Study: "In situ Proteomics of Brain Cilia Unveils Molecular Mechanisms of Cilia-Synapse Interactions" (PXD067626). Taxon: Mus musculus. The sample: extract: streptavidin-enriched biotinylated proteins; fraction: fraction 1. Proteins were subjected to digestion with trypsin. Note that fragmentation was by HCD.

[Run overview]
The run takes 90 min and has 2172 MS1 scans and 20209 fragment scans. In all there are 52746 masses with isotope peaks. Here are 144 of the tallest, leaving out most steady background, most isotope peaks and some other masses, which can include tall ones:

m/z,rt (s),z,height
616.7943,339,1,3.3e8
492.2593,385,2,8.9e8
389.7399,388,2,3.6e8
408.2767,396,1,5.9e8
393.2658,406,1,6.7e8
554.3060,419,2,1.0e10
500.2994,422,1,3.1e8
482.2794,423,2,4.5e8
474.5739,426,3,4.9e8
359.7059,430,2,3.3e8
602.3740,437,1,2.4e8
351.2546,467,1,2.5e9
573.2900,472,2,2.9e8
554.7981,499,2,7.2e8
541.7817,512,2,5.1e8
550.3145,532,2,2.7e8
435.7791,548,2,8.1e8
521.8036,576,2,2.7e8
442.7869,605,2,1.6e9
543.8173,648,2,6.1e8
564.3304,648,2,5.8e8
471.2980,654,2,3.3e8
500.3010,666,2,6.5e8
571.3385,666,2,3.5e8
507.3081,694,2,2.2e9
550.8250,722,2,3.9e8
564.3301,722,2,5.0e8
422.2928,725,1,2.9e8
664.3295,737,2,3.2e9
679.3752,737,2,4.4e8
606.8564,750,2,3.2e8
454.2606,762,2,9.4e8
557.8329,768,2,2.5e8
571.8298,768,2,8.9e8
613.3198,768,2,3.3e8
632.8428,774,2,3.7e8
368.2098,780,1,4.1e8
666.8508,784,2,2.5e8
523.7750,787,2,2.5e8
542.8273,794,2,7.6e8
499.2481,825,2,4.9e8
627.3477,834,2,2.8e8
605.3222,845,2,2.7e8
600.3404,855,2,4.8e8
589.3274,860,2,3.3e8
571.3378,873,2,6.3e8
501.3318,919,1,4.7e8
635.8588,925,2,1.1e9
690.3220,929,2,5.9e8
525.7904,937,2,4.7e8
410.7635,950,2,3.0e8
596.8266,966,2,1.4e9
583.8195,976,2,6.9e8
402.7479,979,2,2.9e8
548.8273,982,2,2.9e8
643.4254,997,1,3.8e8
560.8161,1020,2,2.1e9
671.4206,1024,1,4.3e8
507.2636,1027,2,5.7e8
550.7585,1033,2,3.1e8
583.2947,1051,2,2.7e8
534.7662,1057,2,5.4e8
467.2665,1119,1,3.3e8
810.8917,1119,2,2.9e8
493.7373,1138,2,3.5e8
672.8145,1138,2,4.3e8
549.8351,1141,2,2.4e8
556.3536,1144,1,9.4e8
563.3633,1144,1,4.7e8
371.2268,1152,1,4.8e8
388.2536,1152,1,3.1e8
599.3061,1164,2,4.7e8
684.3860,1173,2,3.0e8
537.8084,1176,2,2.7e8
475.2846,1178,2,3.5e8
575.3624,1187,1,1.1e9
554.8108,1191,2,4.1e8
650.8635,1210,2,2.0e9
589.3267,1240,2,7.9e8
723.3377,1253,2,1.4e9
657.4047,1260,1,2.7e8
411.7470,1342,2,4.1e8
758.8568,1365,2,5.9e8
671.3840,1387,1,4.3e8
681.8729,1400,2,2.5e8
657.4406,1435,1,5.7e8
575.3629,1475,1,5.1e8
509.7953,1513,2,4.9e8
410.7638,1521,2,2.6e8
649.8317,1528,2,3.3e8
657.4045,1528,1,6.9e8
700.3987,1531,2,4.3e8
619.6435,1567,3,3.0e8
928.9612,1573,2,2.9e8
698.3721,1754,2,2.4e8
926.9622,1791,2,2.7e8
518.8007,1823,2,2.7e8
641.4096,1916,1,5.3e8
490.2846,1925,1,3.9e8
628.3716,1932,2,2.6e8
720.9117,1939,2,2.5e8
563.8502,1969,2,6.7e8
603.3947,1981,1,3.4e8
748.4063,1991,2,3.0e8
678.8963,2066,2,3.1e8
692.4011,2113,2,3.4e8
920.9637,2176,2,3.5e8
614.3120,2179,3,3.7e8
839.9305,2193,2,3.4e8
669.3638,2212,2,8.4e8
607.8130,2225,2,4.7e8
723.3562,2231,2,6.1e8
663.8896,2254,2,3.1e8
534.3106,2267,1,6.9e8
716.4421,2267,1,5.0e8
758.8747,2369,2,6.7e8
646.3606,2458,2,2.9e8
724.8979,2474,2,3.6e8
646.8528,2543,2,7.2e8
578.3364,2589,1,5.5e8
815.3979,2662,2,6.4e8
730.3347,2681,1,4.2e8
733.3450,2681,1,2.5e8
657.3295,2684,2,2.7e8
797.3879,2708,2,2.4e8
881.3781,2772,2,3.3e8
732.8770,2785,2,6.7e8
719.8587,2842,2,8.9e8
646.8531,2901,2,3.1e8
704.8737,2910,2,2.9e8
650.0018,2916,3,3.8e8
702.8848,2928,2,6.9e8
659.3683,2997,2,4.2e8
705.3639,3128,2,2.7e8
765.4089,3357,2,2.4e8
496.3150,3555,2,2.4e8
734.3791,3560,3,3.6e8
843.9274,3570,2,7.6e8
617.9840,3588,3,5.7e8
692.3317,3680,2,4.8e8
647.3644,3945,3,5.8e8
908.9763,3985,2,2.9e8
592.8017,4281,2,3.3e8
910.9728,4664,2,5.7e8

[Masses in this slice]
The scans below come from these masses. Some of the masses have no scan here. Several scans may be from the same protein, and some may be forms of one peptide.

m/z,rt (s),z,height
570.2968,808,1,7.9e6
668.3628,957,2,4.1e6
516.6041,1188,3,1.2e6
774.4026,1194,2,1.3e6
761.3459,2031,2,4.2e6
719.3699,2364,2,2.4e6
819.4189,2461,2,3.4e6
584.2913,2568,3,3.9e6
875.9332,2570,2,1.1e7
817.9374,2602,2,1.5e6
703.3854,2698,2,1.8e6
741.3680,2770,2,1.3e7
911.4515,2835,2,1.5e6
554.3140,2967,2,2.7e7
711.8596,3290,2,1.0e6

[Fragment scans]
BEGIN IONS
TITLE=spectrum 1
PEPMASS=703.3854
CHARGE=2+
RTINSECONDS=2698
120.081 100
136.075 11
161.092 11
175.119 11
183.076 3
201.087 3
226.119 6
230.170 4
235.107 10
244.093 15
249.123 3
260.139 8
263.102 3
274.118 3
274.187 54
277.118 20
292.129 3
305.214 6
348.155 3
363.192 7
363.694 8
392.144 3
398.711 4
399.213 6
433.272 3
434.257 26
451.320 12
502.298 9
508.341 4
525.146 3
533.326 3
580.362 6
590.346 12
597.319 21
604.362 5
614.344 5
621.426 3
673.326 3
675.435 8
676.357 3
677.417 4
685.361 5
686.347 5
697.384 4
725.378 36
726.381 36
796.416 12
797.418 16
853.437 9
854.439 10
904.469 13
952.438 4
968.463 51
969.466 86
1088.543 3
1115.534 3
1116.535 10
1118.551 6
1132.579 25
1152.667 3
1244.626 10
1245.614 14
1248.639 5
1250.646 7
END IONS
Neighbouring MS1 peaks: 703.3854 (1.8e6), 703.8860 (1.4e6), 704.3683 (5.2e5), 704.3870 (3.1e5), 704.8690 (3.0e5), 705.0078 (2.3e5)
Rank 1: (+304.21)-QENLDIDVR
Probability: 90%
Also possible: n/a
From: N6-Methyl-AMP deaminase (Mapda, Q80SY6)
Annotated peaks:
175.119: y1
274.187: y2
502.298: y4
433.272: b1
676.357: b3
904.469: b5
1132.579: b7
305.214: cleaved tag

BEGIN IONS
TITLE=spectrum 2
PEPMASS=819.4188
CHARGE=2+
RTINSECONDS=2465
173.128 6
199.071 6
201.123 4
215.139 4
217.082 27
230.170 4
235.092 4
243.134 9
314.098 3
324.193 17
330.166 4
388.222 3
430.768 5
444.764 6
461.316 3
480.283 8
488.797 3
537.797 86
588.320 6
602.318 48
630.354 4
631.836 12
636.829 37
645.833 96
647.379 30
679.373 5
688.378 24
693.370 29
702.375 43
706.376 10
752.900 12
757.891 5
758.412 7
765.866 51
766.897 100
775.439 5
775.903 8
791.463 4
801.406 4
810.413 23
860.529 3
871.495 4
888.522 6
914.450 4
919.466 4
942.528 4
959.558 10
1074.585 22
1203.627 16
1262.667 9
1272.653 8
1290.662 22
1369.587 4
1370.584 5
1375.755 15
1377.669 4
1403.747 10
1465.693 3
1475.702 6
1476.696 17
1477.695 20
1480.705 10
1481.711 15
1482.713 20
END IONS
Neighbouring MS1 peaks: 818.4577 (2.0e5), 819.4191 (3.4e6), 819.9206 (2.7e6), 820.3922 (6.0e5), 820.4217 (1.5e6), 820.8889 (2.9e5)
Rank 1: (+304.21)-RADQLADESLES
Probability: 99%
Also possible: n/a
From: Synaptosomal-associated protein 25 (Snap25, P60879)
Annotated peaks:
235.092: y2
461.316: b1
647.379: b3
775.439: b4
888.522: b5
959.558: b6
480.283: b6(2+)
1074.585: b7
537.797: b7(2+)
1203.627: b8
602.318: b8(2+)
1290.662: b9
645.833: b9(2+)
1403.747: b10
702.375: b10(2+)
766.897: b11(2+)
217.082: y2-H2O
330.166: y3-H2O
630.354: b3-NH3
758.412: b4-NH3
871.495: b5-NH3
942.528: b6-NH3
1272.653: b9-H2O
636.829: b9-H2O(2+)
693.370: b10-H2O(2+)
757.891: b11-H2O(2+)
860.529: a5
1262.667: a9
1375.755: a10
810.413: p-H2O(2+)
173.128: SL-CO internal
201.123: SL internal
215.139: LE-CO internal
243.134: LE internal

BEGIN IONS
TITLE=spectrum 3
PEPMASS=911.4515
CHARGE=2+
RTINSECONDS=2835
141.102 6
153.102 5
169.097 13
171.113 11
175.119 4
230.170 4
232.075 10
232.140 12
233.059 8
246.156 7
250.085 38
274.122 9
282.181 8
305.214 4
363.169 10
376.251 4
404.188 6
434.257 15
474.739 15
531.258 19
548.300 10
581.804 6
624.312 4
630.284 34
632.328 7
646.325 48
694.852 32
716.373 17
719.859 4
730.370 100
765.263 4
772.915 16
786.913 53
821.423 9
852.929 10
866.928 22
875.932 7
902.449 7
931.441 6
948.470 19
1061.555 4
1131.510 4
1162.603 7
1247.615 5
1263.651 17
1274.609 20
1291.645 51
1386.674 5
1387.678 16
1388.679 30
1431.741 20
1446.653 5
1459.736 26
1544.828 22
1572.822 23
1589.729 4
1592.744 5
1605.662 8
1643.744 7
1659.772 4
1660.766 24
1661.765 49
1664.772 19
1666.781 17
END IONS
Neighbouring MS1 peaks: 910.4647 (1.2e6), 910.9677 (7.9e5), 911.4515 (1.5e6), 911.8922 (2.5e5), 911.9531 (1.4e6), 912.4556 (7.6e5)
Rank 1: (+304.21)-AGDREDITEPAIC(+57.02)A
Probability: 99%
Also possible: n/a
From: Catenin beta-1 (Ctnnb1, Q02248)
Annotated peaks:
250.085: y2
363.169: y3
531.258: y5
1274.609: y11
1446.653: y13
376.251: b1
548.300: b3
948.470: b6
1061.555: b7
1162.603: b8
581.804: b8(2+)
1291.645: b9
646.325: b9(2+)
694.852: b10(2+)
1459.736: b11
730.370: b11(2+)
1572.822: b12
786.913: b12(2+)
866.928: b13(2+)
232.075: y2-H2O
931.441: b6-NH3
1263.651: a9
1431.741: a11
1544.828: a12
902.449: p-H2O(2+)
141.102: PA-CO internal
169.097: PA internal
274.122: IC(+57.02) internal
282.181: PAI internal
305.214: cleaved tag

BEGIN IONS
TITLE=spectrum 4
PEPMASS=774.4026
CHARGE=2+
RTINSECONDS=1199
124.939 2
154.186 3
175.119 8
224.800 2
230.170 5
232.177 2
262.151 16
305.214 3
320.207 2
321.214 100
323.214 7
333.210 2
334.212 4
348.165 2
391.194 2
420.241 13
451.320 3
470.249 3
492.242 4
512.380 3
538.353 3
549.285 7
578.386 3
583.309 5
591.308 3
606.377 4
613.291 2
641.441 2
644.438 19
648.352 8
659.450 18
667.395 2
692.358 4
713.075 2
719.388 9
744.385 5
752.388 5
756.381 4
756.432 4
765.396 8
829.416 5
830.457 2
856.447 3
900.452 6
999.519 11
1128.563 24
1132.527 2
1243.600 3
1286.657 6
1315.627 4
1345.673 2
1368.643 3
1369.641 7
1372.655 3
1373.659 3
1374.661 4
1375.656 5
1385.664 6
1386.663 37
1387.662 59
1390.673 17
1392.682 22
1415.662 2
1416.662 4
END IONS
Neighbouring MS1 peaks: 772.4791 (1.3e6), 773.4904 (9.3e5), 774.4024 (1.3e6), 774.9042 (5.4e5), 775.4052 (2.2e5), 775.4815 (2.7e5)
Rank 1: (+304.21)-DEVAHTVTESR
Probability: 99%
Also possible: n/a
From: RAC-beta serine/threonine-protein kinase (Akt2, Q60823)
Annotated peaks:
175.119: y1
262.151: y2
391.194: y3
492.242: y4
591.308: y5
692.358: y6
829.416: y7
900.452: y8
999.519: y9
1128.563: y10
420.241: b1
549.285: b2
648.352: b3
719.388: b4
856.447: b5
1286.657: b9
470.249: b6-H2O(2+)
765.396: p-H2O(2+)
305.214: cleaved tag

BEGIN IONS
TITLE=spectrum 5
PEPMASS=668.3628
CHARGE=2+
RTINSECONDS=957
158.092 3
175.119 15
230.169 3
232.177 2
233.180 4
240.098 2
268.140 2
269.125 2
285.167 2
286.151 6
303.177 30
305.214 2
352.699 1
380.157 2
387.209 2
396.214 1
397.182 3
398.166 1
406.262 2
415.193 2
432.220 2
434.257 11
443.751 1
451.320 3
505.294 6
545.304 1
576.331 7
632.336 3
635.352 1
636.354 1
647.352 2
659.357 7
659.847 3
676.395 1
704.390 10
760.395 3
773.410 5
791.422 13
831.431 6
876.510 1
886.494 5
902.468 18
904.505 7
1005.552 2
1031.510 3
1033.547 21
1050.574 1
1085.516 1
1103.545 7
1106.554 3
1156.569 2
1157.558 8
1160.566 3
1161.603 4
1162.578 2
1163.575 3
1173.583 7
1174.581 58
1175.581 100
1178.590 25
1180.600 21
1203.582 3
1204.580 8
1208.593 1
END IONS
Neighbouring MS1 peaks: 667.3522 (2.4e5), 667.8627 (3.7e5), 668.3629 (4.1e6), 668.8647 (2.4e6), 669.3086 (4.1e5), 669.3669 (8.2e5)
Rank 1: (+304.21)-EAAQSIEQR
Probability: 99%
Also possible: n/a
From: DENN domain-containing protein 5B (Dennd5b, A2RSQ0)
Annotated peaks:
175.119: y1
303.177: y2
432.220: y3
545.304: y4
632.336: y5
760.395: y6
831.431: y7
902.468: y8
434.257: b1
505.294: b2
576.331: b3
704.390: b4
791.422: b5
904.505: b6
1033.547: b7
1161.603: b8
158.092: y1-NH3
285.167: y2-H2O
286.151: y2-NH3
415.193: y3-NH3
773.410: b5-H2O
886.494: b6-H2O
406.262: a1
676.395: a4
876.510: a6
1005.552: a7
659.357: p-H2O(2+)
659.847: p-NH3(2+)
305.214: cleaved tag

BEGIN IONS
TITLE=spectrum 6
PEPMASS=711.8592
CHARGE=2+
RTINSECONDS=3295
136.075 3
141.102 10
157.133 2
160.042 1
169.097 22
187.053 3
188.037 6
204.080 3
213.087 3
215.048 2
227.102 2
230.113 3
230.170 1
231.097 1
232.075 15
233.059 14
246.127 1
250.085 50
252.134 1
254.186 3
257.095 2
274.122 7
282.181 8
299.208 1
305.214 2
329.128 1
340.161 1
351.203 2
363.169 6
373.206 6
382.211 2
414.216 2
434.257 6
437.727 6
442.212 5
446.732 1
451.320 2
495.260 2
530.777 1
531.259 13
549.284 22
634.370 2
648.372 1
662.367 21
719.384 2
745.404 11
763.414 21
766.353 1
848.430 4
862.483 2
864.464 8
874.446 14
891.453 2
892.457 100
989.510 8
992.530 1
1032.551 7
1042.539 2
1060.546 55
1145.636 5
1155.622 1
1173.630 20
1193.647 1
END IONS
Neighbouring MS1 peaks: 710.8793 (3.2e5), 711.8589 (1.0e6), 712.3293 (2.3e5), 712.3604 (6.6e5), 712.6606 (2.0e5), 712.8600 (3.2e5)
Compared with scan 3, this peptide measures about 399.18 Da lighter. Recurring here: scan 3's y2, y3 and y5. Moved by the same mass: that scan's b6 to 549.284 (b2 here), b7 to 662.367 (b3 here), b8 to 763.414 (b4 here), b9 to 892.457 (b5 here), b11 to 1060.546 (b7 here).
Rank 1: (+304.21)-EDITEPAIC(+57.02)A
Probability: 99%
Also possible: n/a
From: Catenin beta-1 (Ctnnb1, Q02248)
Annotated peaks:
250.085: y2
363.169: y3
531.259: y5
434.257: b1
549.284: b2
662.367: b3
763.414: b4
892.457: b5
989.510: b6
1060.546: b7
1173.630: b8
232.075: y2-H2O
745.404: b4-H2O
1042.539: b7-H2O
1155.622: b8-H2O
634.370: a3
864.464: a5
1032.551: a7
1145.636: a8
141.102: PA-CO internal
169.097: PA internal
213.087: TE-H2O internal
227.102: EP internal
231.097: TE internal
246.127: IC(+57.02)-CO internal
274.122: IC(+57.02) internal
282.181: PAI internal
442.212: PAIC(+57.02) internal
305.214: cleaved tag

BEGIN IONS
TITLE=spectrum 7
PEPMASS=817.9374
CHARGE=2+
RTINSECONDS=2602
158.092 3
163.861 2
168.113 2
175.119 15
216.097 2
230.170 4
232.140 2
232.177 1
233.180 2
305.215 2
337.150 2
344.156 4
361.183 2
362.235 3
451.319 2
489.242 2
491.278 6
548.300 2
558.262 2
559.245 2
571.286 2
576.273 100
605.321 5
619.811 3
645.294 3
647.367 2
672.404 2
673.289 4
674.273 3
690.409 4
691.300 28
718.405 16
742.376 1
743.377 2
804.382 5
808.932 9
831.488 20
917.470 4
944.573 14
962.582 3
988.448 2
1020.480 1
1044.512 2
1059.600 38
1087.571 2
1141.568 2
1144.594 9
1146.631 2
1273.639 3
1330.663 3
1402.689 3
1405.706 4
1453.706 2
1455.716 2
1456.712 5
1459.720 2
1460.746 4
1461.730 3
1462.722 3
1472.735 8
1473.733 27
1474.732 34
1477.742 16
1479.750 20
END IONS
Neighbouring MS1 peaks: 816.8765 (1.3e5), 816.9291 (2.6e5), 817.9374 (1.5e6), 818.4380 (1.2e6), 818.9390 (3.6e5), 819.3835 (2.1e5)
Rank 1: (+304.21)-GEGGILIN(+0.98)SQGER
Probability: 99%
Also possible: n/a
From: Succinate dehydrogenase [ubiquinone] flavoprotein subunit, mitochondrial (Sdha, Q8K2B3)
Annotated peaks:
175.119: y1
361.183: y3
489.242: y4
576.273: y5
691.300: y6
804.382: y7
917.470: y8
1087.571: y10
1144.594: y11
1273.639: y12
362.235: b1
491.278: b2
548.300: b3
605.321: b4
718.405: b5
831.488: b6
944.573: b7
1059.600: b8
1146.631: b9
1460.746: b12
158.092: y1-NH3
344.156: y3-NH3
558.262: y5-H2O
559.245: y5-NH3
673.289: y6-H2O
674.273: y6-NH3
337.150: y6-H2O(2+)
690.409: a5
808.932: p-H2O(2+)
216.097: SQ internal
305.215: cleaved tag

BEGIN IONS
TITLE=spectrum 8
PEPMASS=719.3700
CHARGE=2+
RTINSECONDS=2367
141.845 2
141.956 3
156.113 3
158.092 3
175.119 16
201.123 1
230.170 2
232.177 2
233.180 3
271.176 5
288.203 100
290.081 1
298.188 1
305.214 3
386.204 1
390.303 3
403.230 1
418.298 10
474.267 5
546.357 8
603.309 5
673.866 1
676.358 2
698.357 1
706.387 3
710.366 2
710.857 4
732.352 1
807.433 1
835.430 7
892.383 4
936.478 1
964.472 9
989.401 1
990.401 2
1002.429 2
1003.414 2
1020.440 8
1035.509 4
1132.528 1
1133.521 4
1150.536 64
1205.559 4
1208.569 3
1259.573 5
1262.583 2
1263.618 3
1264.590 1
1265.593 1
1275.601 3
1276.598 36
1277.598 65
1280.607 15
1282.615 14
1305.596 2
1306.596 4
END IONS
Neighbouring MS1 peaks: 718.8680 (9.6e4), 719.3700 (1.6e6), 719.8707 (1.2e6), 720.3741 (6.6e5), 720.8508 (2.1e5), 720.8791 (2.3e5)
Rank 1: (+304.21)-LQC(+57.02)EEADLR
Probability: 99%
Also possible: n/a
From: DENN domain-containing protein 5B (Dennd5b, A2RSQ0)
Annotated peaks:
175.119: y1
288.203: y2
403.230: y3
474.267: y4
603.309: y5
732.352: y6
892.383: y7
1020.440: y8
418.298: b1
546.357: b2
706.387: b3
835.430: b4
964.472: b5
1035.509: b6
1150.536: b7
1263.618: b8
158.092: y1-NH3
271.176: y2-NH3
386.204: y3-NH3
1002.429: y8-H2O
1003.414: y8-NH3
1132.528: b7-H2O
390.303: a1
807.433: a4
936.478: a5
710.366: p-H2O(2+)
710.857: p-NH3(2+)
290.081: C(+57.02)E internal
305.214: cleaved tag

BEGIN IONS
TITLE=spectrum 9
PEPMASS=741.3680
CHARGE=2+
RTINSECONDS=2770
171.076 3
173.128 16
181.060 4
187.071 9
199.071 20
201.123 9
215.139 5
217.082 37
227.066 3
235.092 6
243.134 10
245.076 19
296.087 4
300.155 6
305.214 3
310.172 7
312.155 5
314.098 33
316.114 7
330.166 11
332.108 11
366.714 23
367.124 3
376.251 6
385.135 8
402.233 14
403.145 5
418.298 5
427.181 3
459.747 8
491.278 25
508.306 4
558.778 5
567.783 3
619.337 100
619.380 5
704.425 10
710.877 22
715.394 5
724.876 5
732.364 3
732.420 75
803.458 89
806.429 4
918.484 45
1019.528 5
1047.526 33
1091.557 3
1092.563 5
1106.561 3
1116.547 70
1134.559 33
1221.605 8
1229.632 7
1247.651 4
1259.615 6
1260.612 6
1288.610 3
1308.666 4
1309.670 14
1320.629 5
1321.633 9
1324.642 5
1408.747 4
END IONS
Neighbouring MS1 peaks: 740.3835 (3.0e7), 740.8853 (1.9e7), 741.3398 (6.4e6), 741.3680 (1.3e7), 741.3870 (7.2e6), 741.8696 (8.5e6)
Compared with scan 2, the neutral mass is about 156.10 Da lighter. Shared peaks include that scan's y2. Shifted by that mass: that scan's b3 to 491.278 (b2 here), b4 to 619.337 (b3 here), b5 to 732.420 (b4 here), b6 to 803.458 (b5 here), b7 to 918.484 (b6 here).
Rank 1: (+304.21)-ADQLADESLES
Probability: 99%
Also possible: n/a
From: Synaptosomal-associated protein 25 (Snap25, P60879)
Annotated peaks:
235.092: y2
376.251: b1
491.278: b2
619.337: b3
732.420: b4
803.458: b5
918.484: b6
1047.526: b7
1134.559: b8
1247.651: b9
217.082: y2-H2O
330.166: y3-H2O
715.394: b4-NH3
1116.547: b8-H2O
1229.632: b9-H2O
704.425: a4
1019.528: a7
1106.561: a8
732.364: p-H2O(2+)
173.128: SL-CO internal
187.071: AD internal
201.123: SL internal
215.139: LE-CO internal
227.066: DE-H2O internal
243.134: LE internal
245.076: DE internal
300.155: LAD internal
314.098: DES-H2O internal
316.114: ADE internal
332.108: DES internal
403.145: ADES internal
305.214: cleaved tag

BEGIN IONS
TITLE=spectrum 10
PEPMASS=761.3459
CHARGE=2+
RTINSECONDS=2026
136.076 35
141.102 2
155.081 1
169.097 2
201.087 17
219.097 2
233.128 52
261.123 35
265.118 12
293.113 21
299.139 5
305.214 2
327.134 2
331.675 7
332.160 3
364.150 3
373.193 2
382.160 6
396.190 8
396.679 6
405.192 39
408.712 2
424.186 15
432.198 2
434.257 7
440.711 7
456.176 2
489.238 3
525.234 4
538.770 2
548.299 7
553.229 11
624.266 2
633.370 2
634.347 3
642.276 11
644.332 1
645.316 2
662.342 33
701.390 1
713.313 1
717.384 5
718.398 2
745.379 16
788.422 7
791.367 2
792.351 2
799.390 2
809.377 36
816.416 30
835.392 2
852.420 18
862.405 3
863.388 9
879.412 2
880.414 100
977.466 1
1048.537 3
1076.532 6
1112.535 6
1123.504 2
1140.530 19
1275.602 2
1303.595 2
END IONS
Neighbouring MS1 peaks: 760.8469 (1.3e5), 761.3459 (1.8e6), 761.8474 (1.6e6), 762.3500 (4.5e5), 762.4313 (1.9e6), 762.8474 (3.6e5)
Rank 1: (+304.21)-ENNM(+15.99)APYYEA
Probability: 99%
Also possible: n/a
From: 26S proteasome non-ATPase regulatory subunit 6 (Psmd6, Q99JI4)
Annotated peaks:
219.097: y2
382.160: y3
642.276: y5
713.313: y6
434.257: b1
548.299: b2
662.342: b3
809.377: b4
880.414: b5
977.466: b6
1140.530: b7
1303.595: b8
201.087: y2-H2O
364.150: y3-H2O
624.266: y5-H2O
644.332: b3-H2O
645.316: b3-NH3
745.379: b4-CH4SO
791.367: b4-H2O
792.351: b4-NH3
816.416: b5-CH4SO
862.405: b5-H2O
863.388: b5-NH3
1076.532: b7-CH4SO
1123.504: b7-NH3
634.347: a3
852.420: a5
1112.535: a7
1275.602: a8
141.102: AP-CO internal
169.097: AP internal
233.128: PY-CO internal
261.123: PY internal
265.118: YE-CO internal
293.113: YE internal
299.139: YY-CO internal
327.134: YY internal
332.160: APY internal
424.186: PYY internal
456.176: YYE internal
553.229: PYYE internal
136.076: Y immonium
305.214: cleaved tag

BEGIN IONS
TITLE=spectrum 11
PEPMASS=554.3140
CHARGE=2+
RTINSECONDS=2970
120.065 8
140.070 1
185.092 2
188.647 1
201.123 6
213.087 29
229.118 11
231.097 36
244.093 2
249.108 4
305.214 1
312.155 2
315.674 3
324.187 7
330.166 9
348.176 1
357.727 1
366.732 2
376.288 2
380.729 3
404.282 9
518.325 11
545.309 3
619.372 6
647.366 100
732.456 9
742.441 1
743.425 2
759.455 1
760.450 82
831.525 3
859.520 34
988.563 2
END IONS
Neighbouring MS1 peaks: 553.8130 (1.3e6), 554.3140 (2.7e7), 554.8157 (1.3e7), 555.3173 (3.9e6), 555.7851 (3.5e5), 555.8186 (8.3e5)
Rank 1: (+304.21)-VNEIVET
Probability: 99%
Also possible: n/a
From: 26S proteasome non-ATPase regulatory subunit 6 (Psmd6, Q99JI4)
Annotated peaks:
120.065: y1
249.108: y2
348.176: y3
404.282: b1
518.325: b2
647.366: b3
760.450: b4
859.520: b5
988.563: b6
231.097: y2-H2O
330.166: y3-H2O
742.441: b4-H2O
743.425: b4-NH3
376.288: a1
619.372: a3
732.456: a4
831.525: a5
545.309: p-H2O(2+)
201.123: VE-CO internal
229.118: VE internal
244.093: NE internal
305.214: cleaved tag

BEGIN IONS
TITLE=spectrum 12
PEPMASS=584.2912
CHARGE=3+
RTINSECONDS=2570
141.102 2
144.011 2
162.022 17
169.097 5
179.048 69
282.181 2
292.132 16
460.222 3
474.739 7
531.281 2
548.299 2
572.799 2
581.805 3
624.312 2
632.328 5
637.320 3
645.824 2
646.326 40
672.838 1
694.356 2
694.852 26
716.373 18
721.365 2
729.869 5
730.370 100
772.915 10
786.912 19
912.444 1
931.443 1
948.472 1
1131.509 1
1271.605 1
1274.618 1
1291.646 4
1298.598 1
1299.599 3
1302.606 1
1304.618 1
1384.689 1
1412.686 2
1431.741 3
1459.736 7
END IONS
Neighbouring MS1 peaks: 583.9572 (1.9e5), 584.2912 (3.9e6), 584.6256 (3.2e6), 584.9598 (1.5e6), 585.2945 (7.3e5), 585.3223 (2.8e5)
Relative to scan 3, the neutral mass is about 71.04 Da lighter. The peaks in common include that scan's b6, b8(2+), b9, b9(2+), b10(2+), b11, b11(2+) and b12(2+). Shifted by that mass: that scan's y2 to 179.048 (y1 here), y3 to 292.132 (y2 here), y5 to 460.222 (y4 here).
Rank 1: (+304.21)-AGDREDITEPAIC(+57.02)
Probability: 99%
Also possible: n/a
From: Catenin beta-1 (Ctnnb1, Q02248)
Annotated peaks:
179.048: y1
292.132: y2
460.222: y4
548.299: b3
948.472: b6
474.739: b6(2+)
531.281: b7(2+)
581.805: b8(2+)
1291.646: b9
646.326: b9(2+)
694.852: b10(2+)
1459.736: b11
730.370: b11(2+)
786.912: b12(2+)
931.443: b6-NH3
572.799: b8-H2O(2+)
1274.618: b9-NH3
637.320: b9-H2O(2+)
721.365: b11-H2O(2+)
1431.741: a11
141.102: PA-CO internal
169.097: PA internal
282.181: PAI internal

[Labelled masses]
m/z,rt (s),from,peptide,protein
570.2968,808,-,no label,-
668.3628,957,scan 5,(+304.21)-EAAQSIEQR,Dennd5b
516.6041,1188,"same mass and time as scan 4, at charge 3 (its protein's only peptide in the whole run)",(+304.21)-DEVAHTVTESR,Akt2 (rests on one peptide)
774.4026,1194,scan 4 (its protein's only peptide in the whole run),(+304.21)-DEVAHTVTESR,Akt2 (rests on one peptide)
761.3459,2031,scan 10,(+304.21)-ENNM(+15.99)APYYEA,Psmd6
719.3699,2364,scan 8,(+304.21)-LQC(+57.02)EEADLR,Dennd5b
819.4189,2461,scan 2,(+304.21)-RADQLADESLES,Snap25
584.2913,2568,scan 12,(+304.21)-AGDREDITEPAIC(+57.02),Ctnnb1
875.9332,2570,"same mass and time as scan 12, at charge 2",(+304.21)-AGDREDITEPAIC(+57.02),Ctnnb1
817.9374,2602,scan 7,(+304.21)-GEGGILIN(+0.98)SQGER,Sdha
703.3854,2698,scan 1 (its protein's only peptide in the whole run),(+304.21)-QENLDIDVR,Mapda (rests on one peptide)
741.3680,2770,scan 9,(+304.21)-ADQLADESLES,Snap25
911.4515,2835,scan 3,(+304.21)-AGDREDITEPAIC(+57.02)A,Ctnnb1
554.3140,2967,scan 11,(+304.21)-VNEIVET,Psmd6
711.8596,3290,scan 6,(+304.21)-EDITEPAIC(+57.02)A,Ctnnb1

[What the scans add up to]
- Scans 2 and 9: 2 peptides of Synaptosomal-associated protein 25 (Snap25, P60879). These scans cover residues 17-28 of its 206 residues.
- Scans 3, 6 and 12: 3 peptides of Catenin beta-1 (Ctnnb1, Q02248). These scans cover residues 454-467 of its 781 residues.
- Scans 5 and 8: 2 peptides of DENN domain-containing protein 5B (Dennd5b, A2RSQ0). These scans cover residues 486-494 and 619-627 of its 1274 residues.
- Scans 10 and 11: 2 peptides of 26S proteasome non-ATPase regulatory subunit 6 (Psmd6, Q99JI4). These scans cover residues 47-56 and 350-356 of its 389 residues.